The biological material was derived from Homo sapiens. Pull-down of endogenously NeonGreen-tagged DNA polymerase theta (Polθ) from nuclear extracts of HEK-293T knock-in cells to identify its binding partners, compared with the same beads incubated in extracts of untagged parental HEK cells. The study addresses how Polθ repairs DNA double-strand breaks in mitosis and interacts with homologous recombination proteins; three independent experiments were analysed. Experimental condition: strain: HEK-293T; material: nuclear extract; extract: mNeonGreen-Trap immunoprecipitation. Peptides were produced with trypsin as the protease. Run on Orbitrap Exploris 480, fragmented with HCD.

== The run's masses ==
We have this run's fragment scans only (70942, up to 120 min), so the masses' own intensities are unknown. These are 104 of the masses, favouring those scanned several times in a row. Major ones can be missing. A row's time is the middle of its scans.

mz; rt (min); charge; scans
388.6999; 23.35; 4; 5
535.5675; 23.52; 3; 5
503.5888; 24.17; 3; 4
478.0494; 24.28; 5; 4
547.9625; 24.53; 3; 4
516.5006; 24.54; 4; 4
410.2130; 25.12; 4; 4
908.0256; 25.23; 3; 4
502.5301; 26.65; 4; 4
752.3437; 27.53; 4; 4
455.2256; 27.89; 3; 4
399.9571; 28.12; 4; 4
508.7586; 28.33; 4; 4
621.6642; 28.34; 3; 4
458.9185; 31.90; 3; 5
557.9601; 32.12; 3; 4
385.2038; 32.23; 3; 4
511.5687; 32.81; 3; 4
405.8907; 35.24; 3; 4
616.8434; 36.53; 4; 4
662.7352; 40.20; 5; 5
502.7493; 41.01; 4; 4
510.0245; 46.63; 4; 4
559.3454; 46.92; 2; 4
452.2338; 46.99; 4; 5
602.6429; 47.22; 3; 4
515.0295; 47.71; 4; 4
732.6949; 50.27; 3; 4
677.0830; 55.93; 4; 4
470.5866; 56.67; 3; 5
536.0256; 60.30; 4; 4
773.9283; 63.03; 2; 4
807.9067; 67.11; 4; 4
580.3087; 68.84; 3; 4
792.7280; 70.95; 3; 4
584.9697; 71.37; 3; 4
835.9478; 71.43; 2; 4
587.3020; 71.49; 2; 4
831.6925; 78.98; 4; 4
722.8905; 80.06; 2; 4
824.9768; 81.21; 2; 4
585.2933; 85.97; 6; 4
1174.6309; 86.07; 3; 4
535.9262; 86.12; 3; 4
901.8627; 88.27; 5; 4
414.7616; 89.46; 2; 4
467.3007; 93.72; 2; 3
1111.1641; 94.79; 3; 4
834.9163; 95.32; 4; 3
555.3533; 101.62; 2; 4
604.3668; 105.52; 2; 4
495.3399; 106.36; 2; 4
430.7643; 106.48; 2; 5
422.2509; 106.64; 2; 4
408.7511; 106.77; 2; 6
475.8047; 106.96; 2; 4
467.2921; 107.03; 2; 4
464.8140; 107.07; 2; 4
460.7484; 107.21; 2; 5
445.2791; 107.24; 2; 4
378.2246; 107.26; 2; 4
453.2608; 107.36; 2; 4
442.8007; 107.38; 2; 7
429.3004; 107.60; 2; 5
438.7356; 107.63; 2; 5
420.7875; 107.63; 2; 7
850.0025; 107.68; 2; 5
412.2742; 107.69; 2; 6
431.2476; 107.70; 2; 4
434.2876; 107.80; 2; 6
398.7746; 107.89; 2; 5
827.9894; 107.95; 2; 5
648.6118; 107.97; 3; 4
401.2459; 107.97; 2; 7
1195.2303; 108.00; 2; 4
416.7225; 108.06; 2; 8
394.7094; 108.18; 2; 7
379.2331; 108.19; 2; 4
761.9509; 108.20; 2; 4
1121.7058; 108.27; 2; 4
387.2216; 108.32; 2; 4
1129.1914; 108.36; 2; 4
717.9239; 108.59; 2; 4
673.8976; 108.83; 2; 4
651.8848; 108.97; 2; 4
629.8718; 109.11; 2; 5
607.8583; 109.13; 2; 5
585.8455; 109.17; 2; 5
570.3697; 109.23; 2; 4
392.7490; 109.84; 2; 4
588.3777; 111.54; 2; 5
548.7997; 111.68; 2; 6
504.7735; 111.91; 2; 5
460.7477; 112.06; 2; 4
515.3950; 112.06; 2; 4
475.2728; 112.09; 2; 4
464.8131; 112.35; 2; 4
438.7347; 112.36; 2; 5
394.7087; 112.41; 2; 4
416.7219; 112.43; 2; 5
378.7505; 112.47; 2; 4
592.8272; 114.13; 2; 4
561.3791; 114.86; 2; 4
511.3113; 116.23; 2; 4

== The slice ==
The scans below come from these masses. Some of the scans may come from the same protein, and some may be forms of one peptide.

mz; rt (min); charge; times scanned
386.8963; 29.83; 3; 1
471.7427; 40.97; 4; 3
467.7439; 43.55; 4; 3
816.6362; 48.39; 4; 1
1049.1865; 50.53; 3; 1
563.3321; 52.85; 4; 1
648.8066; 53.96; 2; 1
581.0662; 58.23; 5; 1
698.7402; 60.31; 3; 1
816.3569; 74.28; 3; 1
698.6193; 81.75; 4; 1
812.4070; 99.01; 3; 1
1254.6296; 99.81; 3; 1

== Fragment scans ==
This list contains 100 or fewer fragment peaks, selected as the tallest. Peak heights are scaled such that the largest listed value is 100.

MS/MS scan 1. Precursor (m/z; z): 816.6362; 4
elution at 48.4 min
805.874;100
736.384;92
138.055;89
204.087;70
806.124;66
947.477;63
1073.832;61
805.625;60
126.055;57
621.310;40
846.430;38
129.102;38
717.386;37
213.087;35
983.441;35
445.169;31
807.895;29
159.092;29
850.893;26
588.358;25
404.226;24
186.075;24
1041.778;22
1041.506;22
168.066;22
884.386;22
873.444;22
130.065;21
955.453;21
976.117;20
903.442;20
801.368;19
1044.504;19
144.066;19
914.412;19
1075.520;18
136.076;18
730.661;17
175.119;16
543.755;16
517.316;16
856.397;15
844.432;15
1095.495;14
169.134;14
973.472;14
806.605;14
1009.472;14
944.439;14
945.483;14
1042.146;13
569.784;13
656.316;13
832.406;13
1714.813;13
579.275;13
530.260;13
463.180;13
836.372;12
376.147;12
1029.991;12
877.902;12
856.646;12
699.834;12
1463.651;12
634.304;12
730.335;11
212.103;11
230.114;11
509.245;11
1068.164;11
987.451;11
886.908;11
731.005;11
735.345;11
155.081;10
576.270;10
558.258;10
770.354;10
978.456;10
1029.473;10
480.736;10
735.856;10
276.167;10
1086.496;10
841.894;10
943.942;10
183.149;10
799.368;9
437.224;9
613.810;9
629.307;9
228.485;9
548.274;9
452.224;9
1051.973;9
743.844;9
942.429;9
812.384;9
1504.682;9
Call: KEIEESKEPGVEDTEWSNTQTEEAIQTR
Reliability: 0.99
From: Serine/threonine-protein kinase VRK1 (VRK1, Q99986)
What each peak is: 175.119 is y1, 276.167 is y2, 404.226 is y3, 517.316 is y4, 588.358 is y5, 717.386 is y6, 846.430 is y7, 947.477 is y8, 1075.520 is y9, 629.307 is b5, 844.432 is b7, 973.472 is b8, 613.810 is b11²⁺, 735.856 is b13²⁺, 850.893 is b15²⁺, 943.942 is b16²⁺, 987.451 is b17²⁺, 730.335 is b19³⁺, 841.894 is b15-H2O²⁺, 978.456 is b17-H2O²⁺, 1086.496 is b19-NH3²⁺, 945.483 is a8, 812.384 is parent-NH3⁴⁺, 159.092 is Imm-W, 944.439 is b16²⁺+i

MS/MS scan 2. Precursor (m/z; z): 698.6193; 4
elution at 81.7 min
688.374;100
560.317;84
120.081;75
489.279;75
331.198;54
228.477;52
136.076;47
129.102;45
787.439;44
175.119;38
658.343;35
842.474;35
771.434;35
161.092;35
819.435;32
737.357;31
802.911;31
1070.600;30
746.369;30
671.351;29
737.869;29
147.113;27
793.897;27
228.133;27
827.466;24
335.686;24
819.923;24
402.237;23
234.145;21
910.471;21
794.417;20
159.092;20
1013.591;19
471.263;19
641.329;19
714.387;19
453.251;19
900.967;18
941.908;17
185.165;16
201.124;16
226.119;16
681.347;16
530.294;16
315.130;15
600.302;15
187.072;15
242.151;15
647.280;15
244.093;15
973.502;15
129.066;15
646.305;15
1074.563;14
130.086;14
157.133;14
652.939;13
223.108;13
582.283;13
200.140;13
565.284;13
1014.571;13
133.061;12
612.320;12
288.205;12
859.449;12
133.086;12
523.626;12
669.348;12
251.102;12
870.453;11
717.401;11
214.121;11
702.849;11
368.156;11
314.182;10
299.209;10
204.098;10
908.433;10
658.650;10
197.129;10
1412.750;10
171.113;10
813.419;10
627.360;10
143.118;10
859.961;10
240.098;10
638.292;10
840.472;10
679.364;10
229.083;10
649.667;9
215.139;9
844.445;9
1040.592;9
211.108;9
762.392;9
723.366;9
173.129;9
Call: SYPHAKPPYSYISLITMAIQQAPSK
Reliability: 0.99
From: Hepatocyte nuclear factor 3-alpha (FOXA1, P55317)
What each peak is: 147.113 is y1, 234.145 is y2, 331.198 is y3, 402.237 is y4, 530.294 is y5, 658.343 is y6, 771.434 is y7, 842.474 is y8, 973.502 is y9, 1074.563 is y10, 251.102 is b2, 646.305 is b11²⁺, 702.849 is b12²⁺, 746.369 is b13²⁺, 802.911 is b14²⁺, 859.449 is b15²⁺, 129.102 is y1-H2O, 130.086 is y1-NH3, 641.329 is y6-NH3, 737.357 is b13-H2O²⁺, 793.897 is b14-H2O²⁺, 900.967 is b16-H2O²⁺, 223.108 is a2, 136.076 is Imm-Y

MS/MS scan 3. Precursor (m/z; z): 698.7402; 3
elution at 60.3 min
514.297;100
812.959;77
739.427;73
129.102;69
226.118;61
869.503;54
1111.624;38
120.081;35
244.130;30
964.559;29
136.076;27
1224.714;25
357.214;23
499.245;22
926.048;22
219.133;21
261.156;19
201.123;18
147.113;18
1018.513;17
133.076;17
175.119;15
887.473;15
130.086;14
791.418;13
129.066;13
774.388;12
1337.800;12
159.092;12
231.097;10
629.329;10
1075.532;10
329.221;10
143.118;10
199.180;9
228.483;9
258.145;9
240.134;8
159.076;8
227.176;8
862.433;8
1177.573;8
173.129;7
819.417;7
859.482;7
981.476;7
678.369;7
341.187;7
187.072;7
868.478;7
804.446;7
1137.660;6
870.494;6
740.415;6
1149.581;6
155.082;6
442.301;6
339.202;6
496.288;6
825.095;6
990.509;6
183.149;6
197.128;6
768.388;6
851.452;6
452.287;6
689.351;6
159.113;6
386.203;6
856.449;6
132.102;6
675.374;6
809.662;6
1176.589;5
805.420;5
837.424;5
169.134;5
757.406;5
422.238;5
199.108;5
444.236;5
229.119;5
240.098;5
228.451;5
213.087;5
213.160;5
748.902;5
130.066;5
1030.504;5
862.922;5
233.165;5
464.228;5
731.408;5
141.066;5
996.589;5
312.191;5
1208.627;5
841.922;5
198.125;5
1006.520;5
Call: GSVLLFPSRPGLLKDPGVGGK
Reliability: 0.99
From: tRNA (34-2'-O)-methyltransferase regulator WDR6 (WDR6, Q9NNW5)
What each peak is: 147.113 is y1, 261.156 is y3, 514.297 is y6, 629.329 is y7, 870.494 is y9, 1137.660 is y12, 739.427 is y15²⁺, 812.959 is y16²⁺, 869.503 is y17²⁺, 926.048 is y18²⁺, 244.130 is b3, 357.214 is b4, 1111.624 is b11, 1224.714 is b12, 1337.800 is b13, 129.102 is y1-H2O, 130.086 is y1-NH3, 804.446 is y16-NH3²⁺, 226.118 is b3-H2O, 339.202 is b4-H2O, 452.287 is b5-H2O, 859.482 is b17-NH3²⁺, 155.082 is internal PG, 199.180 is internal LL-CO, 213.087 is internal DP, 213.160 is internal VL, 227.176 is internal LL, 120.081 is Imm-F

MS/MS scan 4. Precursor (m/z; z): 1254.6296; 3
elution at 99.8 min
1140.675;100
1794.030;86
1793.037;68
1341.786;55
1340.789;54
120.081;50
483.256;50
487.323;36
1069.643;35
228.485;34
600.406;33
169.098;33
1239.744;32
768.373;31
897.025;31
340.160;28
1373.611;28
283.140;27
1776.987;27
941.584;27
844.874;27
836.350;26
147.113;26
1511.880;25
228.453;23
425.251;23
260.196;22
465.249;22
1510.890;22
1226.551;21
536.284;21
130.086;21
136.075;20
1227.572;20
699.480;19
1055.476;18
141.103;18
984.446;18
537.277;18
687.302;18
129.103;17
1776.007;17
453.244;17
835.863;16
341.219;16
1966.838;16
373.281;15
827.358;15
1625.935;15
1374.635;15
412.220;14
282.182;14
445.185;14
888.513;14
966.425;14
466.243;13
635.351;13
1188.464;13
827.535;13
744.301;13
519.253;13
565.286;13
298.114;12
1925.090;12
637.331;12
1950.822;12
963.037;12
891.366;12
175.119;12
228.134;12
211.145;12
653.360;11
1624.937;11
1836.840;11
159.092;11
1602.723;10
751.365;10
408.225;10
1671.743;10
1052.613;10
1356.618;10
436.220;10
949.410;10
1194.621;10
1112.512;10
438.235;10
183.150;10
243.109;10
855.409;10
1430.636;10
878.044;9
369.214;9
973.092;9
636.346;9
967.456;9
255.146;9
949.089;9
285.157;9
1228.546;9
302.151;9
Call: none found

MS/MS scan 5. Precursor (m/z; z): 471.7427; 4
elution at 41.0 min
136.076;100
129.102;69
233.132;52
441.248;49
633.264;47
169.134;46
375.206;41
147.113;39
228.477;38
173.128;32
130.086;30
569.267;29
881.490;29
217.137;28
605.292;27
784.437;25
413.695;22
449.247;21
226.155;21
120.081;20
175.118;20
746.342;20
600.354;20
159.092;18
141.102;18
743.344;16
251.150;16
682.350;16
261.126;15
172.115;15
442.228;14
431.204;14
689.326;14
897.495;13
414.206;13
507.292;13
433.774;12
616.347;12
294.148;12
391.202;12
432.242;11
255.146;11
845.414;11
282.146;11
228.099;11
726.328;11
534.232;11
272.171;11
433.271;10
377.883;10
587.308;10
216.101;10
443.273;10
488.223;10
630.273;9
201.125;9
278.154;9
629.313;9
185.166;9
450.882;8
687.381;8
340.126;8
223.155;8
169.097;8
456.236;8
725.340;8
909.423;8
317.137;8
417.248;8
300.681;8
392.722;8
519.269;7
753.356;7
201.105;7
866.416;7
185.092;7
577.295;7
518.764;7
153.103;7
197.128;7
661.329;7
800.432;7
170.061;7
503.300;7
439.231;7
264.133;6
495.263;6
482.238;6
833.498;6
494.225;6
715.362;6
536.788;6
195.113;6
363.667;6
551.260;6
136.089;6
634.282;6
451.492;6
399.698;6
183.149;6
Call: M[Oxidation]LNTNYHLPPSPKPMK
Reliability: 0.99
From: ATP synthase F(0) complex subunit 8 (MT-ATP8, P03928)
What each peak is: 147.113 is y1, 278.154 is y2, 375.206 is y3, 503.300 is y4, 600.354 is y5, 300.681 is y5²⁺, 687.381 is y6, 784.437 is y7, 392.722 is y7²⁺, 881.490 is y8, 441.248 is y8²⁺, 377.883 is y10³⁺, 432.242 is y11³⁺, 261.126 is b2, 129.102 is y1-H2O, 130.086 is y1-NH3, 197.128 is b2-CH4SO, 689.326 is b6-CH4SO, 233.132 is a2, 264.133 is internal PPS-H2O, 282.146 is internal PPS, 507.292 is internal PPSPK, 136.076 is Imm-Y

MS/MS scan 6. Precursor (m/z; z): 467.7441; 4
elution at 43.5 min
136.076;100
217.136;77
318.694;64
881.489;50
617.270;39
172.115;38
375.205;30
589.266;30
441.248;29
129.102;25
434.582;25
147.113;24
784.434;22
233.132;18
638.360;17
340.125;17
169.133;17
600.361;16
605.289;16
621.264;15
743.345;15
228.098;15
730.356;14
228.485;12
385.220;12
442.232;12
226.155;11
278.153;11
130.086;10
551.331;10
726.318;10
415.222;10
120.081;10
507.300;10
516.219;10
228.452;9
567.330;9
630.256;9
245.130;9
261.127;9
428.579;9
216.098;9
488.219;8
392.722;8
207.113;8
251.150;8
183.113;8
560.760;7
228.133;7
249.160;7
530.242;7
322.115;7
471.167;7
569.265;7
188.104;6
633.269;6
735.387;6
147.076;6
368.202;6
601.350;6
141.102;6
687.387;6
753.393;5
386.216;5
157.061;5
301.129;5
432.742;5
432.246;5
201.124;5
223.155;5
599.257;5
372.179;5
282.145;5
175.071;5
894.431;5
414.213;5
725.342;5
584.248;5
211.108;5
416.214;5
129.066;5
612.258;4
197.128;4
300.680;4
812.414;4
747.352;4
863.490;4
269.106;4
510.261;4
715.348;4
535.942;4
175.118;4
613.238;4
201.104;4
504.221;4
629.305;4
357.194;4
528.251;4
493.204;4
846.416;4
Relative to scan 5, this peptide measures about 15.99 Da lighter. Shared peaks include that scan's y3, y5, y5²⁺, y6, y7, y7²⁺, y8 and y8²⁺. Shifted by that mass: scan 5's b2 to 245.130.
Call: MLNTNYHLPPSPKPMK
Reliability: 0.99
From: ATP synthase F(0) complex subunit 8 (MT-ATP8, P03928)
What each peak is: 147.113 is y1, 278.153 is y2, 375.205 is y3, 188.104 is y3²⁺, 600.361 is y5, 300.680 is y5²⁺, 687.387 is y6, 784.434 is y7, 392.722 is y7²⁺, 881.489 is y8, 441.248 is y8²⁺, 812.414 is y14²⁺, 245.130 is b2, 129.102 is y1-H2O, 130.086 is y1-NH3, 261.127 is y2-NH3, 357.194 is y3-H2O, 863.490 is y8-H2O, 432.742 is y8-NH3²⁺, 217.136 is a2, 282.145 is internal PPS, 414.213 is internal YHL, 493.204 is internal NTNY, 516.219 is internal TNYH, 136.076 is Imm-Y

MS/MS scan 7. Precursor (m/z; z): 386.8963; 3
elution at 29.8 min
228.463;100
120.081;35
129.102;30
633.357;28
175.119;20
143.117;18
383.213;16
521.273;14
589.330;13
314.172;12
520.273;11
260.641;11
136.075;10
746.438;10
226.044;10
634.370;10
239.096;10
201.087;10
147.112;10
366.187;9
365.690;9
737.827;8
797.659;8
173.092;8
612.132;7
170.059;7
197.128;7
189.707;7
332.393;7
Call: VAELILHHAR
Reliability: 0.99
From: Uncharacterized aarF domain-containing protein kinase 2 (ADCK2, Q7Z695)
What each peak is: 175.119 is y1, 383.213 is y3, 520.273 is y4, 260.641 is y4²⁺, 633.357 is y5, 746.438 is y6, 366.187 is y3-NH3, 143.117 is a2, 314.172 is internal AEL

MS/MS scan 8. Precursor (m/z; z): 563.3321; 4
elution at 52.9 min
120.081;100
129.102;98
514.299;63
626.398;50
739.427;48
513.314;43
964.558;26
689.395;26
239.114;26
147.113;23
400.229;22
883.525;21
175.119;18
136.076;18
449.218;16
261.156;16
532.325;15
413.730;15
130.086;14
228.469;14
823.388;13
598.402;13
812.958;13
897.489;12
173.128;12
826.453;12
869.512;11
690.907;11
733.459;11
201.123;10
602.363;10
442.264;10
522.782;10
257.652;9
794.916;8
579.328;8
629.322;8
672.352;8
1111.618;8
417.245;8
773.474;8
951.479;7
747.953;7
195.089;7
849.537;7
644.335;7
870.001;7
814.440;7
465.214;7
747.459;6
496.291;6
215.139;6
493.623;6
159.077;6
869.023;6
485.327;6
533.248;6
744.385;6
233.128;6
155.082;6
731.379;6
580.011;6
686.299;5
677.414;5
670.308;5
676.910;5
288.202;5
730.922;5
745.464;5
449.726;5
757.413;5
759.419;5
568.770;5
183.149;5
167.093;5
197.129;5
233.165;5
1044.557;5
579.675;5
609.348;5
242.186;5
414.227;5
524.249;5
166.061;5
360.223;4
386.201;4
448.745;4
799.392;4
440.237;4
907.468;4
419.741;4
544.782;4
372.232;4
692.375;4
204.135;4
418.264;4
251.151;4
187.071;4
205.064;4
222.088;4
Compared with scan 3, this peptide measures about 156.10 Da heavier. Recurring here: scan 3's y1, y3, y6, y7, y15²⁺, y16²⁺ and y17²⁺. Moved by the same mass: scan 3's b3 to 400.229 (b4 here), b4 to 513.314 (b5 here).
Call: RGSVLLFPSRPGLLKDPGVGGK
Reliability: 0.99
From: tRNA (34-2'-O)-methyltransferase regulator WDR6 (WDR6, Q9NNW5)
What each peak is: 147.113 is y1, 204.135 is y2, 261.156 is y3, 360.223 is y4, 417.245 is y5, 514.299 is y6, 257.652 is y6²⁺, 629.322 is y7, 757.413 is y8, 739.427 is y15²⁺, 812.958 is y16²⁺, 869.512 is y17²⁺, 580.011 is y17³⁺, 400.229 is b4, 513.314 is b5, 626.398 is b6, 773.474 is b7, 690.907 is b13²⁺, 747.459 is b14²⁺, 869.023 is b16²⁺, 579.675 is b16³⁺, 129.102 is y1-H2O, 130.086 is y1-NH3, 730.922 is y15-NH3²⁺, 496.291 is b5-NH3, 372.232 is a4, 598.402 is a6, 155.082 is internal PG, 242.186 is internal LK, 120.081 is Imm-F

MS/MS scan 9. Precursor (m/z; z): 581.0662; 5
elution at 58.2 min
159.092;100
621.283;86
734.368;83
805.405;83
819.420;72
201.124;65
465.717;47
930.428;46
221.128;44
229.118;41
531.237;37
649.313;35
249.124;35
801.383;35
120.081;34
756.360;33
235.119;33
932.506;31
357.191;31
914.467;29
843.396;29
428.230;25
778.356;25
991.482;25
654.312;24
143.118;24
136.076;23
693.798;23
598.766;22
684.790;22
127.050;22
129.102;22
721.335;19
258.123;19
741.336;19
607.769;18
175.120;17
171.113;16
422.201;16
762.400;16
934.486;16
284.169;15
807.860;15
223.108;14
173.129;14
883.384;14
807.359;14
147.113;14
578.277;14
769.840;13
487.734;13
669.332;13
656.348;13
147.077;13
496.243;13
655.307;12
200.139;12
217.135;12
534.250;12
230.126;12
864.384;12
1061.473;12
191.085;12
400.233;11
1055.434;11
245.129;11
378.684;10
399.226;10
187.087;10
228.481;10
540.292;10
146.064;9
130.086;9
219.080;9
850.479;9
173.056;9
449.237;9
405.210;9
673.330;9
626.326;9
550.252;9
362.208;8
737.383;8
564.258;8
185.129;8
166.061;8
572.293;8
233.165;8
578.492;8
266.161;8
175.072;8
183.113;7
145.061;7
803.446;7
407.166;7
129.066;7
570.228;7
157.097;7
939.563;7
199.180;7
Call: GDPHYSFNHPFSINNLMSSSEQQHK
Reliability: 0.99
From: Hepatocyte nuclear factor 3-alpha (FOXA1, P55317)
What each peak is: 147.113 is y1, 284.169 is y2, 540.292 is y4, 669.332 is y5, 756.360 is y6, 378.684 is y6²⁺, 843.396 is y7, 422.201 is y7²⁺, 930.428 is y8, 465.717 is y8²⁺, 1061.473 is y9, 531.237 is y9²⁺, 173.056 is b2, 407.166 is b4, 570.228 is b5, 1055.434 is b9, 693.798 is b12²⁺, 807.359 is b14²⁺, 864.384 is b15²⁺, 129.102 is y1-H2O, 130.086 is y1-NH3, 266.161 is y2-H2O, 684.790 is b12-H2O²⁺, 741.336 is b13-H2O²⁺, 145.061 is a2, 673.330 is internal PFSINN, 120.081 is Imm-F, 136.076 is Imm-Y, 807.860 is b14²⁺+i
Another precursor seems to contribute: DIIGLAETGSGK/2 at m/z 580.81, with 229.118 is b2, 399.226 is b4, 449.237 is y5, 578.277 is y6, 649.313 is y7, 762.400 is y8, 819.420 is y9, 932.506 is y10

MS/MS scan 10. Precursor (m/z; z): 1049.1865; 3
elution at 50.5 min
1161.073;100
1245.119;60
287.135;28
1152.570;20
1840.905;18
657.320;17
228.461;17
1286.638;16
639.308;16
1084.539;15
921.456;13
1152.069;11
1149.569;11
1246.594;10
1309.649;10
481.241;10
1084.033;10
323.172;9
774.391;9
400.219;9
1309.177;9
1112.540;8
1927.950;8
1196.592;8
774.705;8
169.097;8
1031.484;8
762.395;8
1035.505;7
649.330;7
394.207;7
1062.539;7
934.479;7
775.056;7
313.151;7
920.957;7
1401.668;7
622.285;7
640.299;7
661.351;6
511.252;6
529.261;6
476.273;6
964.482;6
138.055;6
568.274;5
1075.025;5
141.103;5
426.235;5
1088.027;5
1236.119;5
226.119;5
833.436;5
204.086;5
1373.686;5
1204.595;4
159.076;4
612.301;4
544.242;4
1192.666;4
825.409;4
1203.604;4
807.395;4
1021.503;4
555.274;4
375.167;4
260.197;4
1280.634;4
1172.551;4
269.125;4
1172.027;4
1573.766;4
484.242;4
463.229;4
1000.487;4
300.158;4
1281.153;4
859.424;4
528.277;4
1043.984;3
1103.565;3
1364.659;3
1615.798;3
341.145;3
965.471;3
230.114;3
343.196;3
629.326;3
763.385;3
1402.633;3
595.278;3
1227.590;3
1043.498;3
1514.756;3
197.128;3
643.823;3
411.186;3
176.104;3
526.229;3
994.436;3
Call: TGQLEGAPAPGPAASPQTLDHSGATATGGASELK
Reliability: 0.99
From: Hepatocyte nuclear factor 3-alpha (FOXA1, P55317)
What each peak is: 260.197 is y2, 476.273 is y4, 661.351 is y7, 762.395 is y8, 833.436 is y9, 934.479 is y10, 1062.539 is y12, 1149.569 is y13, 1286.638 is y14, 643.823 is y14²⁺, 1401.668 is y15, 1514.756 is y16, 1615.798 is y17, 1840.905 is y19, 920.957 is y19²⁺, 1927.950 is y20, 964.482 is y20²⁺, 1035.505 is y22²⁺, 1084.033 is y23²⁺, 1112.540 is y24²⁺, 1161.073 is y25²⁺, 1196.592 is y26²⁺, 1245.119 is y27²⁺, 1280.634 is y28²⁺, 1373.686 is y30²⁺, 159.076 is b2, 287.135 is b3, 400.219 is b4, 529.261 is b5, 657.320 is b7, 825.409 is b9, 1075.025 is y23-H2O²⁺, 1152.069 is y25-H2O²⁺, 1152.570 is y25-NH3²⁺, 1236.119 is y27-H2O²⁺, 1364.659 is y30-H2O²⁺, 269.125 is b3-H2O, 511.252 is b5-H2O, 568.274 is b6-H2O, 639.308 is b7-H2O, 640.299 is b7-NH3, 807.395 is b9-H2O, 629.326 is a7, 1043.498 is parent-NH3³⁺, 141.103 is internal AP-CO, 169.097 is internal AP, 226.119 is internal PQ, 230.114 is internal QT, 300.158 is internal LEG, 313.151 is internal SPQ, 323.172 is internal PAPG, 343.196 is internal QTL, 394.207 is internal PGPAA, 481.241 is internal PGPAAS, 555.274 is internal PQTLD, 921.456 is y19²⁺+i, 1084.539 is y23²⁺+i

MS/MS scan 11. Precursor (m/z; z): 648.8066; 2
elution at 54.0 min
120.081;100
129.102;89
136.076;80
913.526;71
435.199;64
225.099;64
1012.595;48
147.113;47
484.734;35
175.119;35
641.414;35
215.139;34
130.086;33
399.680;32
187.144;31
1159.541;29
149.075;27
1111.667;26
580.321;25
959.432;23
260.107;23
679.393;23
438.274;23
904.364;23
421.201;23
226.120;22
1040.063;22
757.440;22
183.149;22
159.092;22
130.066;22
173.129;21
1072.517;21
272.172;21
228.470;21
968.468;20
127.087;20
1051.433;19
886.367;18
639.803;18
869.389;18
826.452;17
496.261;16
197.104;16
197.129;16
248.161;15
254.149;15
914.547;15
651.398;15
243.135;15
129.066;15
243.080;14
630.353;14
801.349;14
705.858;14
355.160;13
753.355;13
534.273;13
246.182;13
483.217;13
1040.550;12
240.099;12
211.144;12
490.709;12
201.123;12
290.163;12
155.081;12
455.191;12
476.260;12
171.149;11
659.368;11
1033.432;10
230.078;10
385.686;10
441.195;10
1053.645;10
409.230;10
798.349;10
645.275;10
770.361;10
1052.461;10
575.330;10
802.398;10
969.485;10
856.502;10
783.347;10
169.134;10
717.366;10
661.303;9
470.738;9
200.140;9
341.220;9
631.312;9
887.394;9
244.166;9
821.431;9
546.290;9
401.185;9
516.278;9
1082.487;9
Call: HSLSFNDCFVK
Reliability: 0.99
From: Hepatocyte nuclear factor 3-alpha (FOXA1, P55317) (or a close relative)
What each peak is: 147.113 is y1, 246.182 is y2, 496.261 is y4, 959.432 is y8, 1072.517 is y9, 1159.541 is y10, 225.099 is b2, 801.349 is b7, 401.185 is b7²⁺, 904.364 is b8, 1051.433 is b9, 129.102 is y1-H2O, 130.086 is y1-NH3, 783.347 is b7-H2O, 1033.432 is b9-H2O, 197.104 is a2, 639.803 is parent-H2O²⁺, 120.081 is Imm-F

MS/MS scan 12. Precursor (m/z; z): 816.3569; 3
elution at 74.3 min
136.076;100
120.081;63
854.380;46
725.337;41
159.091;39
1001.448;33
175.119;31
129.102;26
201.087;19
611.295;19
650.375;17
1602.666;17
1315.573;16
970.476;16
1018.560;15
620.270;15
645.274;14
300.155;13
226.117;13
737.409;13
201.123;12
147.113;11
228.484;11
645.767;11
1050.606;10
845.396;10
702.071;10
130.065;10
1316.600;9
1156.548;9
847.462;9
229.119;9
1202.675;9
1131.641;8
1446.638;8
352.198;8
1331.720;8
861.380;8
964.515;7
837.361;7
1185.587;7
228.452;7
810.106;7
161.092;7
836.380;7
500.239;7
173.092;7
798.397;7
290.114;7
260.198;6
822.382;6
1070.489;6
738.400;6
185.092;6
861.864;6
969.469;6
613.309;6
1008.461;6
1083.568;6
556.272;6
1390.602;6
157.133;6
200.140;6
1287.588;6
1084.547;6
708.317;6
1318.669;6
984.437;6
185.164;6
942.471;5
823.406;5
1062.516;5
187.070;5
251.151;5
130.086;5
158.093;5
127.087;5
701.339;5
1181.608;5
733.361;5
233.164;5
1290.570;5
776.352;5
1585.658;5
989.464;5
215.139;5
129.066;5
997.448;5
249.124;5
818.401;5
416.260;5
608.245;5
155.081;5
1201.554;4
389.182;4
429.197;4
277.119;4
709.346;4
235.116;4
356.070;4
Call: GSYWTLHPDSGNMFENGCYLR
Reliability: 0.90
From: Hepatocyte nuclear factor 3-alpha (FOXA1, P55317)
What each peak is: 175.119 is y1, 611.295 is y5, 725.337 is y6, 854.380 is y7, 1001.448 is y8, 1390.602 is y12, 1602.666 is y14, 1070.489 is y18²⁺, 845.396 is b7, 1315.573 is b12, 861.864 is b15²⁺, 158.093 is y1-NH3, 708.317 is y6-NH3, 836.380 is y7-H2O, 837.361 is y7-NH3, 984.437 is y8-NH3, 1585.658 is y14-NH3, 290.114 is b3-H2O, 215.139 is internal TL, 249.124 is internal FE-CO, 251.151 is internal LH, 277.119 is internal FE, 352.198 is internal TLH, 120.081 is Imm-F, 136.076 is Imm-Y, 159.091 is Imm-W

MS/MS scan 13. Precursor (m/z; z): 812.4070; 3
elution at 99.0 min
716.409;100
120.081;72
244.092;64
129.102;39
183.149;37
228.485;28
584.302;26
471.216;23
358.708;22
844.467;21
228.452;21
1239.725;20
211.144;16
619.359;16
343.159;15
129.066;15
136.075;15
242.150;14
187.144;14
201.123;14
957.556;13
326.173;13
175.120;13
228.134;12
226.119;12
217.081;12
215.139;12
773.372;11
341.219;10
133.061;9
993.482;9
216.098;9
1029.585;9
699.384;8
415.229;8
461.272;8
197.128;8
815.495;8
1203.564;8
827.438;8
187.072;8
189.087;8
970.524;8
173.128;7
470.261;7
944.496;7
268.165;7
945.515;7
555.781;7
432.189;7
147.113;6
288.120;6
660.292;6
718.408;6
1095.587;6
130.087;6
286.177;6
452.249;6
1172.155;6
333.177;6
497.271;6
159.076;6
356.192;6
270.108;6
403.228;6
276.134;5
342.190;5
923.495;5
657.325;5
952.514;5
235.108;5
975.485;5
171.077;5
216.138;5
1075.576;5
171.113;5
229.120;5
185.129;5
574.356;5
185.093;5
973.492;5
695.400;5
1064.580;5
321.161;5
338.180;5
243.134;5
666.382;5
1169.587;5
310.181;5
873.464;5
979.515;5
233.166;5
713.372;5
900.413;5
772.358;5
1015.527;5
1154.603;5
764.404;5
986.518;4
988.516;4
Call: LSCQPMLSLDDFQLQPPVTFR
Reliability: 0.99
From: Nucleoplasmin-3 (NPM3, O75607)
What each peak is: 175.120 is y1, 619.359 is y5, 310.181 is y5²⁺, 716.409 is y6, 358.708 is y6²⁺, 844.467 is y7, 957.556 is y8, 201.123 is b2, 432.189 is b4, 660.292 is b6, 773.372 is b7, 973.492 is b9, 699.384 is y6-NH3, 827.438 is y7-NH3, 173.128 is a2, 276.134 is a3, 657.325 is internal PMLSLD, 120.081 is Imm-F

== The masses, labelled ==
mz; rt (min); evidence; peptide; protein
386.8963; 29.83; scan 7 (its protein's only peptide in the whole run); VAELILHHAR; ADCK2 (rests on one peptide)
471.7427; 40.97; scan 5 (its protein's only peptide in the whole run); M[Oxidation]LNTNYHLPPSPKPMK; MT-ATP8 (rests on one peptide)
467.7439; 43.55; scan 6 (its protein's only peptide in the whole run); MLNTNYHLPPSPKPMK; MT-ATP8 (rests on one peptide)
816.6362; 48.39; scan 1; KEIEESKEPGVEDTEWSNTQTEEAIQTR; VRK1
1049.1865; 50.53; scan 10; TGQLEGAPAPGPAASPQTLDHSGATATGGASELK; FOXA1
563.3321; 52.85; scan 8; RGSVLLFPSRPGLLKDPGVGGK; WDR6
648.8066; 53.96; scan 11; HSLSFNDCFVK; FOXA1 (or a close relative)
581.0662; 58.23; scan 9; GDPHYSFNHPFSINNLMSSSEQQHK; FOXA1
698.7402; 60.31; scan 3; GSVLLFPSRPGLLKDPGVGGK; WDR6
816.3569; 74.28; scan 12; GSYWTLHPDSGNMFENGCYLR; FOXA1
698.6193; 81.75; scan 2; SYPHAKPPYSYISLITMAIQQAPSK; FOXA1
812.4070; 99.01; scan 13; LSCQPMLSLDDFQLQPPVTFR; NPM3
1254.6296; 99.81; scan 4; unlabelled; -

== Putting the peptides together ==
- Scans 2, 9, 10, 11 and 12: 5 peptides of Hepatocyte nuclear factor 3-alpha (FOXA1, P55317). These scans cover residues 165-189, 220-230, 241-261, 317-350 and 390-414 of its 472 residues. 1 of the peptides could also come from a close relative.
- Scans 3 and 8: 2 peptides of tRNA (34-2'-O)-methyltransferase regulator WDR6 (WDR6, Q9NNW5). These scans cover residues 512-533 of its 1121 residues.